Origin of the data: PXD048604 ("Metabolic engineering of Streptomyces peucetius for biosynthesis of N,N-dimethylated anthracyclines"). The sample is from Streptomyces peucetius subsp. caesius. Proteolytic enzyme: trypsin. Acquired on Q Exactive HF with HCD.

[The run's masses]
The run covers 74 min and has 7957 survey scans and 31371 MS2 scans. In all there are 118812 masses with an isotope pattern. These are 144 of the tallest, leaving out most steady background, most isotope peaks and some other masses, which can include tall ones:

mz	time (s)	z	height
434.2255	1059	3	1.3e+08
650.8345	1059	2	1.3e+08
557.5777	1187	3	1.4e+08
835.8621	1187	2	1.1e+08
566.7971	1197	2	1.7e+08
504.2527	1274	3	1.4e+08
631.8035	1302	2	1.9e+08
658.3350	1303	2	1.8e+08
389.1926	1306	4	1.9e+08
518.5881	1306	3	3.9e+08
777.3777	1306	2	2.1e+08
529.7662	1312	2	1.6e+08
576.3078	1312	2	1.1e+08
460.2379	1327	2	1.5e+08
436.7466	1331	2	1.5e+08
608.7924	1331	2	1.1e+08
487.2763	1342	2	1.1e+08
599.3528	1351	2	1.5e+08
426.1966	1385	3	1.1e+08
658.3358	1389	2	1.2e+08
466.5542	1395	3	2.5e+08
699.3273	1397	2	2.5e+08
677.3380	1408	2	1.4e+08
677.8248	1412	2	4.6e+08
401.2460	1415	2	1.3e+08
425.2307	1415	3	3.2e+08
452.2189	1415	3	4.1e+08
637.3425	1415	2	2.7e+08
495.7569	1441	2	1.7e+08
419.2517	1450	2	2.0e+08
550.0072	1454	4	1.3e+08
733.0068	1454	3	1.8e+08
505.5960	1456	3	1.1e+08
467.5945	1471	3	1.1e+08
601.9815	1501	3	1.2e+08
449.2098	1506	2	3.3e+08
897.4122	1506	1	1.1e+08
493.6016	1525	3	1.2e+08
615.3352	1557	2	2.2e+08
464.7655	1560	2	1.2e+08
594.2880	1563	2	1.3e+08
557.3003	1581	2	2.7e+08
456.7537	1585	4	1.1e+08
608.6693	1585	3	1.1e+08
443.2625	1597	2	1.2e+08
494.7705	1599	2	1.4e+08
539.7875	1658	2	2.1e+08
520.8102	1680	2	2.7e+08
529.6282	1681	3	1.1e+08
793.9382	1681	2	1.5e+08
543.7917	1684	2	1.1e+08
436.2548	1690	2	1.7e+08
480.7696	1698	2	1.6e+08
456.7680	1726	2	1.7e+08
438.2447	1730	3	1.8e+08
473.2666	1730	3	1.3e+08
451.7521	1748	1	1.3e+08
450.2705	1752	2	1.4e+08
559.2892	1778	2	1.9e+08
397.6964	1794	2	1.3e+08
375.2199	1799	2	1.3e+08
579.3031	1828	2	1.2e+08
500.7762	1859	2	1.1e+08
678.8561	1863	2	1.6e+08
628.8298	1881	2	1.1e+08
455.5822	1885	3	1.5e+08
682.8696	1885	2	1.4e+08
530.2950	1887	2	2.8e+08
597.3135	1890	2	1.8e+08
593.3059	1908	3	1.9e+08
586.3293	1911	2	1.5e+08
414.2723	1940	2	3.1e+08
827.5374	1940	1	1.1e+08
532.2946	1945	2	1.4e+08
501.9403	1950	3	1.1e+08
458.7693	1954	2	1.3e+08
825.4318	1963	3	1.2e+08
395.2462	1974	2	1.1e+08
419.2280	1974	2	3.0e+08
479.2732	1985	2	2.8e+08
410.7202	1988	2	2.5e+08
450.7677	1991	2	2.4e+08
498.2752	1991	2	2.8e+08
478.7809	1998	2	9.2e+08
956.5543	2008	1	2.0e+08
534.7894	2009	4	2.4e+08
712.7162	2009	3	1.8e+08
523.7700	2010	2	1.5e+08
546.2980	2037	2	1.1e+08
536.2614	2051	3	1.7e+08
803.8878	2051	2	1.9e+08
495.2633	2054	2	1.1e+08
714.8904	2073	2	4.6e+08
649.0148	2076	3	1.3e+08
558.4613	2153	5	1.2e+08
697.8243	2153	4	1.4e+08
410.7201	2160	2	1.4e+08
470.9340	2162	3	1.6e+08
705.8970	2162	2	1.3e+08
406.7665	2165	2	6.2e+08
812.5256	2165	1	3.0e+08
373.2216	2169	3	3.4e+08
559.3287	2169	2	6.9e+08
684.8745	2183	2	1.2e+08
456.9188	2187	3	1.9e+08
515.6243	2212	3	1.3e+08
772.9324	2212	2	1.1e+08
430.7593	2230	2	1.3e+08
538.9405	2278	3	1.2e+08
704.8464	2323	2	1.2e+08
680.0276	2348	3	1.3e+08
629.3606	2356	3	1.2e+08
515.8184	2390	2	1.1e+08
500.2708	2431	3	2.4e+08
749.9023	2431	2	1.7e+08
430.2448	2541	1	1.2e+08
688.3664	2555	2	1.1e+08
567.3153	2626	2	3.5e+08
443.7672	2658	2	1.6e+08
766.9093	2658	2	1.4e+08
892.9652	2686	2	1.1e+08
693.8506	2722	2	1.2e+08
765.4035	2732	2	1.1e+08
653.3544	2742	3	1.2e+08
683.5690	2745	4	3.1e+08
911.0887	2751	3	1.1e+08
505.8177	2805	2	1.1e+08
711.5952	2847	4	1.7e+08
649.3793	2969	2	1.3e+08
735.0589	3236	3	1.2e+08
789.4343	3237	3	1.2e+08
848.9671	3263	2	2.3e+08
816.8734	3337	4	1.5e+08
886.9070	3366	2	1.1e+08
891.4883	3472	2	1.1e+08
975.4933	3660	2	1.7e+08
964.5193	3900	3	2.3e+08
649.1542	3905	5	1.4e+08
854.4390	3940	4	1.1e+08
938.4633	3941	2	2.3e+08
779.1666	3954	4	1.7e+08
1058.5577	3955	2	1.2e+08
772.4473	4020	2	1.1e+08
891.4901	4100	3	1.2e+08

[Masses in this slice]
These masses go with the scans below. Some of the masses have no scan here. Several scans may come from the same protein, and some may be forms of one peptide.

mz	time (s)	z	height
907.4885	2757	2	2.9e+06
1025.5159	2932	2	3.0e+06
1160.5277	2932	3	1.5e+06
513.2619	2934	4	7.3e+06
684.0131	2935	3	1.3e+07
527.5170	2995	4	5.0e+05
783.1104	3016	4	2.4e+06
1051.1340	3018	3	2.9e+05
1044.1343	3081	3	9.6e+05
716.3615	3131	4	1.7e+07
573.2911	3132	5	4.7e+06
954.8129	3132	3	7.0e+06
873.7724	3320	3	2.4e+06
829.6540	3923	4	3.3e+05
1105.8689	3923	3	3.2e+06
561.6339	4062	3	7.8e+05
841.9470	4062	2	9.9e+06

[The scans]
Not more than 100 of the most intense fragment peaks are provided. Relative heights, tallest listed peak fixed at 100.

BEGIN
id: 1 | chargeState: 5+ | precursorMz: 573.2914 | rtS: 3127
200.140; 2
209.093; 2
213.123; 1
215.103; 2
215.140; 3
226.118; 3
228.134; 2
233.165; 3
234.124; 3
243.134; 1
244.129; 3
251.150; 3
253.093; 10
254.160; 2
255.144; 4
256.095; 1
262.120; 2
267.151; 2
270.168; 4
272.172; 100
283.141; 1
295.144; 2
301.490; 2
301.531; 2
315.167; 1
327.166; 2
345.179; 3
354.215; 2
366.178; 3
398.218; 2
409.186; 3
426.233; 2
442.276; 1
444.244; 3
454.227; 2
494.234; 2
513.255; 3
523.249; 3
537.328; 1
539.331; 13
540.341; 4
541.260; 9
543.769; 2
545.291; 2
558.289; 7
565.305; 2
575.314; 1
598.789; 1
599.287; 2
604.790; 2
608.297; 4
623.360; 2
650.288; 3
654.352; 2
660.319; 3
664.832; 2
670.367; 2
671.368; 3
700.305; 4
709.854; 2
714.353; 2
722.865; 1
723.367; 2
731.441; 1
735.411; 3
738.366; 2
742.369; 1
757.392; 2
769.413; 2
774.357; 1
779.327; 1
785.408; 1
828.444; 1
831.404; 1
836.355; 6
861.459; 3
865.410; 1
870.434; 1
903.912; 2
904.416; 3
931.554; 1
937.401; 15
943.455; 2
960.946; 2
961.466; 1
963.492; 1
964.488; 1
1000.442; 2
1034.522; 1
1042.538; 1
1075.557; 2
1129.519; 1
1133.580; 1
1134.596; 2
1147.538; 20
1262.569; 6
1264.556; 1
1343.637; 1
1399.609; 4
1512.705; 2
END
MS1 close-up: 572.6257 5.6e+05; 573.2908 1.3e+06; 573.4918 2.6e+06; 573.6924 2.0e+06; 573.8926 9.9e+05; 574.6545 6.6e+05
Top candidate: DKTVNINFFIHDPITGEQYSRDPR
Estimated confidence: probable, 90%
Peak identities: internal NI-CO at 200.140, internal IT at 215.140, b(2)-H2O at 226.118, internal NI at 228.134, internal NF-CO at 234.124, b(2) at 244.129, internal IH at 251.150, internal HD at 253.093, y(2)-H2O at 254.160, y(2)-NH3 at 255.144, internal NF at 262.120, internal FF-CO at 267.151, y(2) at 272.172, internal FF at 295.144, internal TVN at 315.167, b(3)-H2O at 327.166, b(3) at 345.179, internal IHD at 366.178, internal FIH at 398.218, internal NFF at 409.186, b(4)-H2O at 426.233, b(4) at 444.244, b(5)-NH3 at 541.260, internal FFIH at 545.291, b(5) at 558.289, y(10) 2+ at 604.790, b(6)-NH3 at 654.352, b(6) at 671.368, y(12) 2+ at 709.854, b(12)-NH3 2+ at 714.353, b(12) 2+ at 722.865, b(12) 2+ isotope at 723.367, b(7) at 785.408

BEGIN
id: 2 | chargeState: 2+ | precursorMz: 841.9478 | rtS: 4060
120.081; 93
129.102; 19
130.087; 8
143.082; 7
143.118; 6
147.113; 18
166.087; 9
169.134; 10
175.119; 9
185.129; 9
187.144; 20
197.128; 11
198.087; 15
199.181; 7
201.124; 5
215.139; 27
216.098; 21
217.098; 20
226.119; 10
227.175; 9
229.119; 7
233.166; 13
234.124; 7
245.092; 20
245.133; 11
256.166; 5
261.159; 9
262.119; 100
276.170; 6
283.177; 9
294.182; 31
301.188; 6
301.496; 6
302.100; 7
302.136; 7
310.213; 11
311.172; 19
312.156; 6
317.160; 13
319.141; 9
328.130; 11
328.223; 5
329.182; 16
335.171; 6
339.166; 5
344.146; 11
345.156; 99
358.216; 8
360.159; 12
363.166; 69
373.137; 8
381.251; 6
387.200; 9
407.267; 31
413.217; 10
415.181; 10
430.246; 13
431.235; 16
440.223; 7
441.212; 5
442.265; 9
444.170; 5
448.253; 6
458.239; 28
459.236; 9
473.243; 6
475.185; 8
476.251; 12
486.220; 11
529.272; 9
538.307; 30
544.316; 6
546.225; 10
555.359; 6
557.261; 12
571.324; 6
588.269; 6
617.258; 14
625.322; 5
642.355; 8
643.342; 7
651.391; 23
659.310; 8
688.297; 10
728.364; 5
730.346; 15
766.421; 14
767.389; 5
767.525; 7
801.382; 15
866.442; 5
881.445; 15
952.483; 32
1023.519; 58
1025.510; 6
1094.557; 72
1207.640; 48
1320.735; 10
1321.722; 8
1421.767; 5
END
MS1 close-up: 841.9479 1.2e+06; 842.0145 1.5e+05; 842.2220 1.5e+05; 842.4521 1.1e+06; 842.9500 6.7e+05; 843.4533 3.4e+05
Top candidate: FNTLLAAADDLMLFK
Estimated confidence: secure, 99%
Peak identities: imm. F at 120.081, y(1)-H2O at 129.102, y(1)-NH3 at 130.087, internal AA at 143.082, y(1) at 147.113, internal LA at 185.129, internal TL-CO at 187.144, internal TL-H2O at 197.128, internal NT-H2O at 198.087, internal LL-CO at 199.181, internal DL-CO at 201.124, internal TL at 215.139, internal NT at 216.098, internal LL at 227.175, internal DL at 229.119, internal LF-CO at 233.166, a(2) at 234.124, b(2)-NH3 at 245.092, internal LM at 245.133, internal LAA at 256.166, internal LF at 261.159, b(2) at 262.119, y(2)-H2O at 276.170, y(2) at 294.182, internal ADD at 302.100, internal TLL-H2O at 310.213, internal NTL-H2O at 311.172, internal TLL at 328.223, internal NTL at 329.182, a(3) at 335.171, internal DDL at 344.146, b(3)-H2O at 345.156, internal LML at 358.216, internal DLM at 360.159, b(3) at 363.166, internal AADD at 373.137, y(3) at 407.267, internal ADDL at 415.181, internal NTLL at 442.265, a(4) at 448.253, b(4)-H2O at 458.239, internal DLML at 473.243, internal DDLM at 475.185, b(4) at 476.251, y(4) at 538.307, b(5)-H2O at 571.324, b(6)-NH3 at 643.342, y(5) at 651.391, y(6) at 766.421, y(7) at 881.445, y(8) at 952.483, y(9) at 1023.519, y(10) at 1094.557, y(11) at 1207.640, y(12) at 1320.735, y(13) at 1421.767

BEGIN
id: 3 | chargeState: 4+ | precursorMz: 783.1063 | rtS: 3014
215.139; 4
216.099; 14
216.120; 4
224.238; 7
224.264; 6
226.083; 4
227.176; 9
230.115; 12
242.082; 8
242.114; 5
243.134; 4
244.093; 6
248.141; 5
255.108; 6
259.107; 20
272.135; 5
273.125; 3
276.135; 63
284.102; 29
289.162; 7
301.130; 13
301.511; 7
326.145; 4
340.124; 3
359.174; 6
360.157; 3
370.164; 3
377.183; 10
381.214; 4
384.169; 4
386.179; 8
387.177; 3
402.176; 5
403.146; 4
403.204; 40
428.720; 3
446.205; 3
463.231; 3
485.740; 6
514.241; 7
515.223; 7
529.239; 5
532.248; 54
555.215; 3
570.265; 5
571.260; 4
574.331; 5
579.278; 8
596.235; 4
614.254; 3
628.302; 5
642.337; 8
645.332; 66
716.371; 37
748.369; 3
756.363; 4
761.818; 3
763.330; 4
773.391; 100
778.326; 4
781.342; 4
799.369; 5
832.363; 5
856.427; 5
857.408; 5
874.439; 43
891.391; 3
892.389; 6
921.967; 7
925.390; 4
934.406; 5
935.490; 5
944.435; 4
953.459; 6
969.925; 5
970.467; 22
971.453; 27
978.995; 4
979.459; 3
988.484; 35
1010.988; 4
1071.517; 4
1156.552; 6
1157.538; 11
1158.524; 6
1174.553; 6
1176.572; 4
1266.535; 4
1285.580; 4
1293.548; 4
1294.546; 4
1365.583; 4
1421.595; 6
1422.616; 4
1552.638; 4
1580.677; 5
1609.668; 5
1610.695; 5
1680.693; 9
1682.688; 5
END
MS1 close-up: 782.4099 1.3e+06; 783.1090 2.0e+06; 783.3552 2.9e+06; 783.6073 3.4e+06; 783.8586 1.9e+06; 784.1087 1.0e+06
Top candidate: FQTSANESFYHIDSEAGAWNTGAIENNR
Estimated confidence: uncertain, 45%
Close rivals: FQTSANESFYHIDSEAGAWNTGALENNR (uncertain, 45%)
The I/L forms fit the peaks equally well.
Peak identities, taking the likeliest candidate: internal IE-CO at 215.139, internal NT at 216.099, internal NE-H2O at 226.083, internal QT at 230.115, internal IE at 243.134, internal NE at 244.093, a(2) at 248.141, b(2)-NH3 at 259.107, y(2)-NH3 at 272.135, b(2) at 276.135, y(2) at 289.162, internal YH at 301.130, b(3)-H2O at 359.174, b(3)-NH3 at 360.157, b(3) at 377.183, internal WNT-H2O at 384.169, y(3)-NH3 at 386.179, internal WNT at 402.176, internal DSEA at 403.146, y(3) at 403.204, y(8)-H2O 2+ at 428.720, b(4)-H2O at 446.205, y(9)-H2O 2+ at 485.740, y(4)-H2O at 514.241, y(4)-NH3 at 515.223, internal YHID at 529.239, y(4) at 532.248, y(10)-NH3 2+ at 579.278, y(5)-NH3 at 628.302, y(5) at 645.332, y(6) at 716.371, y(7)-NH3 at 756.363, y(7) at 773.391, y(8)-H2O at 856.427, y(8)-NH3 at 857.408, y(8) at 874.439, y(9)-H2O at 970.467, y(9)-NH3 at 971.453, y(9) at 988.484, y(10)-H2O at 1156.552, y(10)-NH3 at 1157.538, y(10) at 1174.553, y(12)-NH3 at 1285.580, b(11)-H2O at 1294.546, b(14)-NH3 at 1610.695

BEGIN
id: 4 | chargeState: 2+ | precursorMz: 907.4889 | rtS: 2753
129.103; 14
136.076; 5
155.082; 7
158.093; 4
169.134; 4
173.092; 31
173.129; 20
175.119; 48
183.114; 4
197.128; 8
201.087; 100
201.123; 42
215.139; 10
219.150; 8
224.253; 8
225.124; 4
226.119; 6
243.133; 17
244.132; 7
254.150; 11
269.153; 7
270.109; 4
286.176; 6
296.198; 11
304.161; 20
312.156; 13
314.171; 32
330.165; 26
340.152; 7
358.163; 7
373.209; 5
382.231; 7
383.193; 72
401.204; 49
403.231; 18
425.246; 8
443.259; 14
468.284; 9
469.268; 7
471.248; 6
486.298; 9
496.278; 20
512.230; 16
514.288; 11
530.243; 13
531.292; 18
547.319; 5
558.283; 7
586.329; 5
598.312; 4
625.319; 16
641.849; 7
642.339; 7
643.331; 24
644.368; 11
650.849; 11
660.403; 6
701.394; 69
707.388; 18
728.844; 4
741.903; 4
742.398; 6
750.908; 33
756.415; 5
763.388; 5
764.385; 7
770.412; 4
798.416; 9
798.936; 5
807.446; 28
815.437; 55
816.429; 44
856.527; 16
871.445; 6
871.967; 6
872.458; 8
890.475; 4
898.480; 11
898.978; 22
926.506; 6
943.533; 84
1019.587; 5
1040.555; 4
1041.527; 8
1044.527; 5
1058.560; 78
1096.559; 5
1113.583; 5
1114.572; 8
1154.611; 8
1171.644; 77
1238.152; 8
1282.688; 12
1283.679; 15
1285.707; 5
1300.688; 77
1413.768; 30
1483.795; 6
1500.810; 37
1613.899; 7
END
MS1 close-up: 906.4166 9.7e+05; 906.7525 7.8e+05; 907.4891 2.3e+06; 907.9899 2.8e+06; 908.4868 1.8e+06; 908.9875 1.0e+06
Top candidate: AEISLELDKNGLQVER
Estimated confidence: secure, 99%
Peak identities: y(1)-NH3 at 158.093, a(2) at 173.092, internal IS-CO at 173.129, y(1) at 175.119, internal IS-H2O at 183.114, b(2) at 201.087, internal IS at 201.123, internal EI-CO at 215.139, internal EI-H2O at 225.124, internal EI at 243.133, internal DK at 244.132, a(3) at 286.176, y(2) at 304.161, internal EIS-H2O at 312.156, b(3) at 314.171, internal EIS at 330.165, internal ELD-H2O at 340.152, internal ELD at 358.163, a(4) at 373.209, b(4)-H2O at 383.193, b(4) at 401.204, y(3) at 403.231, internal LELD at 471.248, b(5)-H2O at 496.278, b(5) at 514.288, y(4) at 531.292, y(10) 2+ at 586.329, b(6)-H2O at 625.319, y(11)-H2O 2+ at 641.849, b(12) 2+ at 642.339, b(6) at 643.331, y(5) at 644.368, y(11) 2+ at 650.849, y(6) at 701.394, y(12) 2+ at 707.388, y(13)-H2O 2+ at 741.903, y(13)-NH3 2+ at 742.398, y(13) 2+ at 750.908, b(7) at 756.415, y(7)-NH3 at 798.416, y(14)-NH3 2+ at 798.936, y(14) 2+ at 807.446, y(7) at 815.437, b(8) at 871.445, y(15) 2+ at 871.967, parent-H2O 2+ at 898.480, parent-NH3 2+ at 898.978, y(8)-NH3 at 926.506, y(8) at 943.533, y(9)-H2O at 1040.555, y(9)-NH3 at 1041.527, y(9) at 1058.560, b(10)-NH3 at 1096.559, b(10) at 1113.583, y(10)-NH3 at 1154.611, y(10) at 1171.644, y(11)-H2O at 1282.688, b(12) at 1283.679, y(11) at 1300.688, y(12) at 1413.768, y(13) at 1500.810, y(14) at 1613.899

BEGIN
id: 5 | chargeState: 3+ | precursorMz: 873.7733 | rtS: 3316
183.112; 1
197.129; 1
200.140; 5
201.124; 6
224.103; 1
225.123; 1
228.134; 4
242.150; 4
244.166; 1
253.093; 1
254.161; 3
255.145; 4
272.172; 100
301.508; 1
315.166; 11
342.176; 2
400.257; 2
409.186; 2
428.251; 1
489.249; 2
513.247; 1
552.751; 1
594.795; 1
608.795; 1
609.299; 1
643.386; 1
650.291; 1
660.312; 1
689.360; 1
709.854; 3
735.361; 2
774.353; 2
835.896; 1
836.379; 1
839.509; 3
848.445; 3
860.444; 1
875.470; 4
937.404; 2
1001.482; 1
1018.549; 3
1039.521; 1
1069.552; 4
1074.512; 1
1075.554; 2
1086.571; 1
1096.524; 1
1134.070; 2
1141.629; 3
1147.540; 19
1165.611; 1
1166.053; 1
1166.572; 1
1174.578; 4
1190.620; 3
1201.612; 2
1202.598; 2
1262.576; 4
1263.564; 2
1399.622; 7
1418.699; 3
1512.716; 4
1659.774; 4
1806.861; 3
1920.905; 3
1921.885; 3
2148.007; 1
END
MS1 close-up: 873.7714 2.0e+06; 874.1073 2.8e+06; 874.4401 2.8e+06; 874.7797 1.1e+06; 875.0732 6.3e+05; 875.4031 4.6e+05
Compared with scan 1, the neutral mass is about 243.12 Da lighter. The peaks in common include scan 1's y(2) and y(12) 2+. Shifted by that mass: scan 1's b(4) to 201.124 (b(2) here), b(5) to 315.166 (b(3) here), b(6) to 428.251 (b(4) here).
Top candidate: TVNINFFIHDPITGEQYSRDPR
Estimated confidence: probable, 90%
Peak identities: b(2)-H2O at 183.112, internal NI-CO at 200.140, b(2) at 201.124, internal NI at 228.134, internal HD at 253.093, y(2)-H2O at 254.161, y(2)-NH3 at 255.145, y(2) at 272.172, b(3) at 315.166, internal NIN at 342.176, a(4) at 400.257, internal NFF at 409.186, b(4) at 428.251, internal NINF at 489.249, internal FIHD at 513.247, b(6) at 689.360, y(12) 2+ at 709.854, y(14) 2+ at 835.896, y(17) 2+ at 1039.521, b(9)-NH3 at 1069.552, b(9) at 1086.571, y(18) 2+ at 1096.524, b(20)-NH3 2+ at 1166.053, b(20) 2+ at 1174.578, b(10) at 1201.612, y(12) at 1418.699

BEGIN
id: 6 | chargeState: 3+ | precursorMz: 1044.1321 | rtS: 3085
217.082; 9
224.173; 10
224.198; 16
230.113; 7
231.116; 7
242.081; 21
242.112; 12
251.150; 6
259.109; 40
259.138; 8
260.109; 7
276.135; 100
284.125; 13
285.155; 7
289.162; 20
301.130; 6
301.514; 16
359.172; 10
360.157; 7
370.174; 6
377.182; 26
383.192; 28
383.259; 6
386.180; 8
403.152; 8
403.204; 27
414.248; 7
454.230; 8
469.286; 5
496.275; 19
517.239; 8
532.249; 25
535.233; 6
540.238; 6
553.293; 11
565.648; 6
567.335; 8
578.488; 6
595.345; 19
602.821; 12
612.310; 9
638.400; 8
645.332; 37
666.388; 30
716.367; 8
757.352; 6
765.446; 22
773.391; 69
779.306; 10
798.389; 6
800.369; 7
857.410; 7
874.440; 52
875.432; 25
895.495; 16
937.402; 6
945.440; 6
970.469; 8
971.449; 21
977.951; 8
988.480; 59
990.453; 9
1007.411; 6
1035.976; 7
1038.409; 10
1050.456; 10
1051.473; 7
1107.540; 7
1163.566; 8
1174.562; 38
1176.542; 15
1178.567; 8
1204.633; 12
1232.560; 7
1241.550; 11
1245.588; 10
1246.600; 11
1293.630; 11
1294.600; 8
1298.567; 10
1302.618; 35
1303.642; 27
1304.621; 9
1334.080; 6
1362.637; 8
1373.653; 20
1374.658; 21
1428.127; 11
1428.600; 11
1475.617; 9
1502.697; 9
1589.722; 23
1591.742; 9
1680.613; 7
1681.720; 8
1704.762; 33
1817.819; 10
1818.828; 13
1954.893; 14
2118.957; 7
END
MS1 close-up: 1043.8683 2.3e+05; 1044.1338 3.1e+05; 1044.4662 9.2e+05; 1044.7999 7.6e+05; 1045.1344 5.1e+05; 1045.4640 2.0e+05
Top candidate: FQTSAN(deam)ESFYHIDSEAGAWNTGAIENNR
Estimated confidence: uncertain, 45%
Close rivals: FQTSAN(deam)ESFYHIDSEAGAWNTGALENNR (uncertain, 45%)
The I/L forms fit the peaks equally well.
Peak identities, taking the likeliest candidate: internal ES at 217.082, internal QT at 230.113, internal HI at 251.150, b(2)-NH3 at 259.109, b(2) at 276.135, y(2) at 289.162, internal YH at 301.130, b(3)-H2O at 359.172, b(3)-NH3 at 360.157, b(3) at 377.182, y(3)-NH3 at 386.180, y(3) at 403.204, b(5)-H2O at 517.239, y(4) at 532.249, internal SFYH at 535.233, y(5) at 645.332, y(6) at 716.367, y(7) at 773.391, y(8)-NH3 at 857.410, y(8) at 874.440, y(9)-H2O at 970.469, y(9)-NH3 at 971.449, y(18) 2+ at 977.951, y(9) at 988.480, y(10) at 1174.562, y(21) 2+ at 1176.542, y(22)-NH3 2+ at 1232.560, y(11) at 1245.588, y(11) isotope at 1246.600, y(23) 2+ at 1298.567, y(12) at 1302.618, y(24) 2+ at 1334.080, y(13) at 1373.653, y(13) isotope at 1374.658, y(26) 2+ at 1428.127, y(14) at 1502.697, y(15) at 1589.722, y(16) at 1704.762, y(17) at 1817.819, y(17) isotope at 1818.828, y(18) at 1954.893

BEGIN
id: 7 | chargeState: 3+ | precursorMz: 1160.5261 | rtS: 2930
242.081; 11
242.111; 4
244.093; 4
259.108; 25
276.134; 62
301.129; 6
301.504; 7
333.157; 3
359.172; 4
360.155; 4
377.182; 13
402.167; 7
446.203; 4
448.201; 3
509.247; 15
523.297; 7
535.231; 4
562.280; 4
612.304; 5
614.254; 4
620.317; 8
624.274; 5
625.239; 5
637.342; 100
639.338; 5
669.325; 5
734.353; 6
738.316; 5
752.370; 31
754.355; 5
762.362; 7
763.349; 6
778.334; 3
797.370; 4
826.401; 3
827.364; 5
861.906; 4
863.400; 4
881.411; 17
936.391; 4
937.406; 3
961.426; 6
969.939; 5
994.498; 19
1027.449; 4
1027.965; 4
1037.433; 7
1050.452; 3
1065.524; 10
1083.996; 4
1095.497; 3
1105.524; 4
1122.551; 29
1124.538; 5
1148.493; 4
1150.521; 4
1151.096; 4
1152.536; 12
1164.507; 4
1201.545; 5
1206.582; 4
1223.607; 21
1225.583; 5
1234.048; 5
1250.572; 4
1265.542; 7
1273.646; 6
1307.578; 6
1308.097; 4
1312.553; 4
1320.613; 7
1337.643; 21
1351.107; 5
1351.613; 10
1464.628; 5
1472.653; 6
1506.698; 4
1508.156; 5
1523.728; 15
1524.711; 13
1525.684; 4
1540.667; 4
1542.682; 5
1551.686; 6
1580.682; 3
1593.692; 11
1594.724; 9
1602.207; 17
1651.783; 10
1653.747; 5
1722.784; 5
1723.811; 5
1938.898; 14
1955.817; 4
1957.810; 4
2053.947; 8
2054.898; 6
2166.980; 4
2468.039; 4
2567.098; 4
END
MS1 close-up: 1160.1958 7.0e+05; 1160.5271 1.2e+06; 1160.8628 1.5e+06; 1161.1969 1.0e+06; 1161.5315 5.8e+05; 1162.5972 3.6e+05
Top candidate: FQTSANESFYHIDSEAGAWNTGAIEN(deam)NRGYK isolated at M+1
Estimated confidence: probable, 90%
Peak identities: internal NE at 244.093, b(2)-NH3 at 259.108, b(2) at 276.134, internal YH at 301.129, b(3)-H2O at 359.172, b(3)-NH3 at 360.155, b(3) at 377.182, b(4)-H2O at 446.203, y(4) at 523.297, internal SFYH at 535.231, y(11) 2+ at 612.304, y(5)-NH3 at 620.317, y(5) at 637.342, y(12) 2+ at 669.325, y(6) at 752.370, y(13) 2+ at 762.362, b(7) at 778.334, y(15) 2+ at 826.401, y(16) 2+ at 861.906, y(7)-H2O at 863.400, y(7) at 881.411, y(18)-NH3 2+ at 961.426, y(18) 2+ at 969.939, y(8) at 994.498, y(19) 2+ at 1027.449, y(9) at 1065.524, y(20) 2+ at 1083.996, y(10)-NH3 at 1105.524, y(10) at 1122.551, y(21) 2+ at 1152.536, y(11)-NH3 at 1206.582, y(11) at 1223.607, y(22) 2+ at 1234.048, y(23) 2+ at 1307.578, b(11) at 1312.553, y(12)-NH3 at 1320.613, y(12) at 1337.643, y(24) 2+ at 1351.107, y(24) 2+ isotope at 1351.613, y(26) 2+ at 1472.653, y(13)-NH3 at 1506.698, y(27) 2+ at 1508.156, y(13) at 1523.728, b(13) at 1540.667, y(28)-H2O 2+ at 1542.682, y(28) 2+ at 1551.686, y(29)-NH3 2+ at 1593.692, y(29) 2+ at 1602.207, y(15) at 1651.783, y(18) at 1938.898, b(18) at 1955.817, y(19) at 2053.947, y(20) at 2166.980, b(23)-NH3 at 2468.039

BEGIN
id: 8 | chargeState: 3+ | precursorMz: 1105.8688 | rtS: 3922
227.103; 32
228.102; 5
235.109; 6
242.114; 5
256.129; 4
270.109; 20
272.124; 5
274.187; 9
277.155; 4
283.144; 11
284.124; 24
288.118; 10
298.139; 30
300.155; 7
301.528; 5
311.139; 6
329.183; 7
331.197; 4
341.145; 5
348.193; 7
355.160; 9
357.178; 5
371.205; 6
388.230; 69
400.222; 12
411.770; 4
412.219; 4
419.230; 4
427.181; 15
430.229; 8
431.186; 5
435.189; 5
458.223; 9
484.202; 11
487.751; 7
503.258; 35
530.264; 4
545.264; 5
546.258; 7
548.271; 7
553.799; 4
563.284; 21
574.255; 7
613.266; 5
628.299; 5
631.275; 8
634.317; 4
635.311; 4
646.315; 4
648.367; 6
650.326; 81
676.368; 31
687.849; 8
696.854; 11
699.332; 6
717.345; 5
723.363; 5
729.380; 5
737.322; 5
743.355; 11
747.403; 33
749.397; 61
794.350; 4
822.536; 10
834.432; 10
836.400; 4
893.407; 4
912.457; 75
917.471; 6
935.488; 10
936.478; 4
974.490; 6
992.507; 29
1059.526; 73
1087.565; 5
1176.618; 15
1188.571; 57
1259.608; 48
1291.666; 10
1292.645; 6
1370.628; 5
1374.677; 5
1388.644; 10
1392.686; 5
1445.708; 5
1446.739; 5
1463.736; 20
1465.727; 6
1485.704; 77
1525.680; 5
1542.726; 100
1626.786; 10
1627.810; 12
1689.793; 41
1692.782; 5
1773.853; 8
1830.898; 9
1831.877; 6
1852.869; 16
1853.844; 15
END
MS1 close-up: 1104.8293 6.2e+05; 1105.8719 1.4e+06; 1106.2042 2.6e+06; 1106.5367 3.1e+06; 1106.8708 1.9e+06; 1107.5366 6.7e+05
Top candidate: KAEAYLASTGIADTAYFGPEAEFYVFDNVR
Estimated confidence: secure, 99%
Peak identities: internal PE at 227.103, internal AY at 235.109, internal ADT-H2O at 270.109, internal AEA at 272.124, y(2) at 274.187, internal YL at 277.155, internal YF-CO at 283.144, internal GPE at 284.124, internal ADT at 288.118, internal PEA at 298.139, internal IAD at 300.155, internal YF at 311.139, b(3) at 329.183, internal AYL at 348.193, internal GPEA at 355.160, internal GIAD at 357.178, y(3)-NH3 at 371.205, y(3) at 388.230, b(4) at 400.222, internal AYLA at 419.230, internal PEAE at 427.181, internal AEAY at 435.189, b(10)-H2O 2+ at 487.751, y(4) at 503.258, y(8) 2+ at 530.264, b(5)-NH3 at 546.258, b(5) at 563.284, internal PEAEF at 574.255, a(6) at 648.367, y(5) at 650.326, b(6) at 676.368, b(14)-H2O 2+ at 687.849, b(14) 2+ at 696.854, b(15)-H2O 2+ at 723.363, y(12) 2+ at 743.355, b(7) at 747.403, y(6) at 749.397, b(8) at 834.432, y(14)-H2O 2+ at 836.400, y(7) at 912.457, b(9)-H2O at 917.471, b(9) at 935.488, b(10)-H2O at 974.490, b(10) at 992.507, y(8) at 1059.526, b(12) at 1176.618, y(9) at 1188.571, y(10) at 1259.608, b(13) at 1291.666, y(11)-H2O at 1370.628, b(14)-H2O at 1374.677, y(11) at 1388.644, b(15) at 1463.736, y(12) at 1485.704, y(13) at 1542.726, b(16) at 1626.786, y(14) at 1689.793, b(17) at 1773.853, b(18) at 1830.898, y(15) at 1852.869

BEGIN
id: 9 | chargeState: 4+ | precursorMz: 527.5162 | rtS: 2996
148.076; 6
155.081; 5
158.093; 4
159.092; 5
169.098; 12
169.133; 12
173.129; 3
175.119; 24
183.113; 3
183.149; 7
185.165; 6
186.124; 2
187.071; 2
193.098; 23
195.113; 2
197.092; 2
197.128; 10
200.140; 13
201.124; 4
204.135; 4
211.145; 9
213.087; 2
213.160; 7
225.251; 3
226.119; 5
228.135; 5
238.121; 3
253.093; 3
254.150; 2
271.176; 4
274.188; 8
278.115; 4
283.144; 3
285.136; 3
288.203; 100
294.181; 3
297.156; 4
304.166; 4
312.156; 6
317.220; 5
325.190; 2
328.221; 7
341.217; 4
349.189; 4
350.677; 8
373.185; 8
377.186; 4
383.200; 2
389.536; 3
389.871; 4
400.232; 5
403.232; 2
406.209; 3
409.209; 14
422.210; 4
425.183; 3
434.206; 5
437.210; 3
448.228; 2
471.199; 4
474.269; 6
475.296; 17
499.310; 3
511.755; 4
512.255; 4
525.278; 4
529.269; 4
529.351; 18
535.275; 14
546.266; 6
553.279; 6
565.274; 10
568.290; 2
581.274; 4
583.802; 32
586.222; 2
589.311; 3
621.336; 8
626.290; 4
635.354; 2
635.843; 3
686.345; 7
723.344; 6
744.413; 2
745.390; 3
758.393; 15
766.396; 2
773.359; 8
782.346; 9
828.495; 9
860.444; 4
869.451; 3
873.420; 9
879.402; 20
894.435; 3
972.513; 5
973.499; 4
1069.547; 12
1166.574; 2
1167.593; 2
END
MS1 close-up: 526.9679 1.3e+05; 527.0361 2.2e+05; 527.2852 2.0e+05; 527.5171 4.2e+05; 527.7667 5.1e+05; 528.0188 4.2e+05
Top candidate: (cam)-YKGGYFPAPPVDHFADLR
Estimated confidence: favoured, 65%
Close rivals: YK(cam)GGYFPAPPVDHFADLR (outside chance, 10%)
The peaks do not settle the modification site.
Peak identities, taking the likeliest candidate: y(1)-NH3 at 158.093, y(1) at 175.119, a(1) at 193.098, y(2)-NH3 at 271.176, internal GGY at 278.115, y(2) at 288.203, internal PPV at 294.181, internal PVD at 312.156, b(2) at 349.189, y(10) 3+ at 389.536, y(10) 3+ isotope at 389.871, y(3) at 403.232, b(3) at 406.209, internal PPVD at 409.209, internal GGYF at 425.183, y(7) 2+ at 437.210, internal DHFA at 471.199, y(4) at 474.269, y(9) 2+ at 535.275, internal PPVDH at 546.266, b(10) 2+ at 568.290, y(10) 2+ at 583.802, y(5) at 621.336, b(5) at 626.290, y(6) at 758.393, b(6) at 773.359, y(7) at 873.420, y(9) at 1069.547, y(10) at 1166.574

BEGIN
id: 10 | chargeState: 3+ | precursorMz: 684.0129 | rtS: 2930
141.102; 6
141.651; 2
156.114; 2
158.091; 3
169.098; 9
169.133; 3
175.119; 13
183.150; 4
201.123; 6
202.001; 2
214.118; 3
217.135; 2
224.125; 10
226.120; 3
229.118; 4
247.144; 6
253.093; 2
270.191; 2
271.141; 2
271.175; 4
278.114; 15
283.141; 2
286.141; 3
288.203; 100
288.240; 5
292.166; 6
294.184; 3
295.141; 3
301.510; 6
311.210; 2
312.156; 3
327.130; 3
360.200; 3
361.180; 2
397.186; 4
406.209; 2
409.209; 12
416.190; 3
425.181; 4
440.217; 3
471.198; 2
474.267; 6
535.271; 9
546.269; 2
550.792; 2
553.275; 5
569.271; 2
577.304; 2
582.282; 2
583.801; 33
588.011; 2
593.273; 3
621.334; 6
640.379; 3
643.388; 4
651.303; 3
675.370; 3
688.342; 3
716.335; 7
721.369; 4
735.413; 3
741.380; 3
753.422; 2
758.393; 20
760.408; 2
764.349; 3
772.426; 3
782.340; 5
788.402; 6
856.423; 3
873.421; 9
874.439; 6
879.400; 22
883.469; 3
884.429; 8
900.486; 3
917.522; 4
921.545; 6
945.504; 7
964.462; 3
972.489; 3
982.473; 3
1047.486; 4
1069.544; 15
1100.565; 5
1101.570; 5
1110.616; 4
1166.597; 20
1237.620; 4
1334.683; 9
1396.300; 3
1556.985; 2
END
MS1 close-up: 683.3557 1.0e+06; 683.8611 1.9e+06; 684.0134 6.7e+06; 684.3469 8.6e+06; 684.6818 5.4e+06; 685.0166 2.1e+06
Top candidate: YKGGYFPAPPVDHFADLR
Estimated confidence: secure, 99%
Peak identities: internal PA-CO at 141.102, y(1)-NH3 at 158.091, internal PA at 169.098, y(1) at 175.119, internal DL-CO at 201.123, internal DL at 229.118, internal DH at 253.093, y(2)-H2O at 270.191, y(2)-NH3 at 271.175, internal GGY at 278.114, y(2) at 288.203, b(2) at 292.166, internal PVD at 312.156, b(4) at 406.209, internal PPVD at 409.209, internal GGYF at 425.181, internal DHFA at 471.198, y(4) at 474.267, y(9) 2+ at 535.271, internal PPVDH at 546.269, b(5) at 569.271, y(10) 2+ at 583.801, y(5) at 621.334, a(6) at 688.342, b(6) at 716.335, y(13) 2+ at 741.380, y(6) at 758.393, y(7) at 873.421, b(8) at 884.429, b(9)-NH3 at 964.462, y(8) at 972.489, y(9) at 1069.544, y(10) at 1166.597, y(12) at 1334.683

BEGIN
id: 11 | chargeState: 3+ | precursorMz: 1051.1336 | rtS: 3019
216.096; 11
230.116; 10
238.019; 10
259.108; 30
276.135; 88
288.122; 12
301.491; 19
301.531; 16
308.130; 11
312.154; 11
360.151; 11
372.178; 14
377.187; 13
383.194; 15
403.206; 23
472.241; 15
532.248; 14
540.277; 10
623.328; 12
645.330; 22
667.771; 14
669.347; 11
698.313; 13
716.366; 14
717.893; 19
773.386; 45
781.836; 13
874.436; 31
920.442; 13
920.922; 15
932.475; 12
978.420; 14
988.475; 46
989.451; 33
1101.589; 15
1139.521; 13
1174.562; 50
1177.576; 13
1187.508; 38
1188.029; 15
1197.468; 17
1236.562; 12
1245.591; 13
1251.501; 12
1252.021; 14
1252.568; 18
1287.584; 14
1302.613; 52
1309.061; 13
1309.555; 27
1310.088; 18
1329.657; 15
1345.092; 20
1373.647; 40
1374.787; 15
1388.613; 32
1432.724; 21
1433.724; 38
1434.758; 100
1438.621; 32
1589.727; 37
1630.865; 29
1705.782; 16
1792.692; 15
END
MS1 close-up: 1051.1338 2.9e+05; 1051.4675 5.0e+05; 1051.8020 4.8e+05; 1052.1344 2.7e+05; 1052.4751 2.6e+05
Top candidate: FQTSANESFYHIDSEAGAWNTGAIENNR, carrying a sodium ion in place of a proton (+21.982 Da) at an undetermined site
Estimated confidence: uncertain, 45%
Close rivals: FQTSANESFYHIDSEAGAWNTGALENNR, carrying a sodium ion in place of a proton (+21.982 Da) at an undetermined site (uncertain, 45%)
The I/L forms fit the peaks equally well.
Peak identities, taking the likeliest candidate: internal NT at 216.096, b(2)-NH3 at 259.108, b(2) at 276.135, b(3)-NH3 at 360.151, y(3) at 403.206, y(4) at 532.248, y(5) at 645.330, b(11) 2+ at 667.771, y(6) at 716.366, y(7) at 773.386, b(13) 2+ at 781.836, y(8) at 874.436, y(9) at 988.475, y(10) at 1174.562, b(10) at 1197.468, y(11) at 1245.591, y(12) at 1302.613, y(23) 2+ at 1309.061, y(23) 2+ isotope at 1309.555, y(13) at 1373.647, y(26) 2+ at 1438.621, y(15) at 1589.727

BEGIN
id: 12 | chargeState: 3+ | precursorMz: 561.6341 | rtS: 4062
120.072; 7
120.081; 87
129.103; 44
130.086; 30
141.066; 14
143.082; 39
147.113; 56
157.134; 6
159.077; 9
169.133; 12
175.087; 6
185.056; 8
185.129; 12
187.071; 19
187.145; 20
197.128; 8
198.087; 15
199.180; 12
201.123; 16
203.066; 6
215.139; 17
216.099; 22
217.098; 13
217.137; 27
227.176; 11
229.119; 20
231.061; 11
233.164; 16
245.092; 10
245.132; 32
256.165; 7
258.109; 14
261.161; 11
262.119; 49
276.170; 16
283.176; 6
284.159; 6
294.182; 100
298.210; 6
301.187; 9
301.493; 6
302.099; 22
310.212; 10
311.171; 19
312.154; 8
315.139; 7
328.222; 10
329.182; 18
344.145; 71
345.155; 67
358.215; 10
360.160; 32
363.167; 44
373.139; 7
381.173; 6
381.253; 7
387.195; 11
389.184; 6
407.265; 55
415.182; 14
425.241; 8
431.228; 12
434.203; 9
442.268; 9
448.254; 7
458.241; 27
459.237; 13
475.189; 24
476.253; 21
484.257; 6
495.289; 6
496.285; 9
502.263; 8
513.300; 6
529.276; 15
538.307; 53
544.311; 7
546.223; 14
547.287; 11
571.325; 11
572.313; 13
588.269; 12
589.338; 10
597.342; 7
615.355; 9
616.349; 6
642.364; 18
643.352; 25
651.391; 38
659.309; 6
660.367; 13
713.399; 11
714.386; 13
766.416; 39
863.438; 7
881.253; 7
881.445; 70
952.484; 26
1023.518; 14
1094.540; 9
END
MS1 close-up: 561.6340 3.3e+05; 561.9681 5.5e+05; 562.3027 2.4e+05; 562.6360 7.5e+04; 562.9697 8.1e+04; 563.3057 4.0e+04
Same neutral mass as scan 2, at another charge and at about the same time. The peaks in common include scan 2's y(2), y(3), y(4), y(5), y(6), y(7), y(8) and y(9).
Top candidate: FNTLLAAADDLMLFK
Estimated confidence: secure, 99%
Peak identities: imm. F at 120.081, y(1)-H2O at 129.103, y(1)-NH3 at 130.086, internal AA at 143.082, y(1) at 147.113, internal LA-CO at 157.134, internal AD-CO at 159.077, internal LA at 185.129, internal AD at 187.071, internal TL-CO at 187.145, internal TL-H2O at 197.128, internal NT-H2O at 198.087, internal LL-CO at 199.180, internal DL-CO at 201.123, internal DD-CO at 203.066, internal TL at 215.139, internal NT at 216.099, internal LM-CO at 217.137, internal LL at 227.176, internal DL at 229.119, internal DD at 231.061, internal LF-CO at 233.164, b(2)-NH3 at 245.092, internal LM at 245.132, internal LAA at 256.165, internal AAD at 258.109, internal LF at 261.161, b(2) at 262.119, y(2)-H2O at 276.170, y(2) at 294.182, internal LLA at 298.210, internal ADD at 302.099, internal TLL-H2O at 310.212, internal NTL-H2O at 311.171, internal TLL at 328.222, internal NTL at 329.182, internal DDL at 344.145, b(3)-H2O at 345.155, internal LML at 358.215, internal DLM at 360.160, b(3) at 363.167, internal AADD at 373.139, y(3) at 407.265, internal ADDL at 415.182, internal NTLL at 442.268, a(4) at 448.254, b(4)-H2O at 458.241, internal DDLM at 475.189, b(4) at 476.253, y(4) at 538.307, b(5)-H2O at 571.325, b(5)-NH3 at 572.313, b(5) at 589.338, b(6)-H2O at 642.364, b(6)-NH3 at 643.352, y(5) at 651.391, b(6) at 660.367, b(7)-H2O at 713.399, b(7)-NH3 at 714.386, y(6) at 766.416, y(7)-H2O at 863.438, y(7) at 881.445, y(8) at 952.484, y(9) at 1023.518

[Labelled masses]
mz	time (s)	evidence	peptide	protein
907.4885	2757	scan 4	AEISLELDKNGLQVER	glnA
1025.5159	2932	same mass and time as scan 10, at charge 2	YKGGYFPAPPVDHFADLR	glnA
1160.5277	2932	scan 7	FQTSANESFYHIDSEAGAWNTGAIEN(deam)NRGYK isolated at M+1	glnA
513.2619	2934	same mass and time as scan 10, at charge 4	YKGGYFPAPPVDHFADLR	glnA
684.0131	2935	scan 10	YKGGYFPAPPVDHFADLR	glnA
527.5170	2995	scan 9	(cam)-YKGGYFPAPPVDHFADLR (uncertain)	glnA, if the peptide is right
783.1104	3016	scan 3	FQTSANESFYHIDSEAGAWNTGAIENNR (I or L uncertain)	glnA
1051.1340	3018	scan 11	FQTSANESFYHIDSEAGAWNTGAIENNR with a sodium ion in place of a proton (+21.982 Da) (unlocalised) (I or L uncertain)	glnA
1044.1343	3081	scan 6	FQTSAN(deam)ESFYHIDSEAGAWNTGAIENNR (I or L uncertain)	glnA
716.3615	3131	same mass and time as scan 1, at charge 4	DKTVNINFFIHDPITGEQYSRDPR	glnA
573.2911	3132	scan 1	DKTVNINFFIHDPITGEQYSRDPR	glnA
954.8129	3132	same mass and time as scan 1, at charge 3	DKTVNINFFIHDPITGEQYSRDPR	glnA
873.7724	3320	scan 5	TVNINFFIHDPITGEQYSRDPR	glnA
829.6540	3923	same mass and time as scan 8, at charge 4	KAEAYLASTGIADTAYFGPEAEFYVFDNVR	glnA
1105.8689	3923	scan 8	KAEAYLASTGIADTAYFGPEAEFYVFDNVR	glnA
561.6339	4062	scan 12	FNTLLAAADDLMLFK	glnA
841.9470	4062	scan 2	FNTLLAAADDLMLFK	glnA

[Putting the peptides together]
- Scans 1, 2, 3, 4, 5, 6, 7, 8, 10, 11 and 12: 8 peptides of Glutamine synthetase (glnA, A0ABY6I4A8). These scans cover residues 82-105, 110-170, 173-206 and 223-237 of its 469 residues. Scan 9 may belong here too.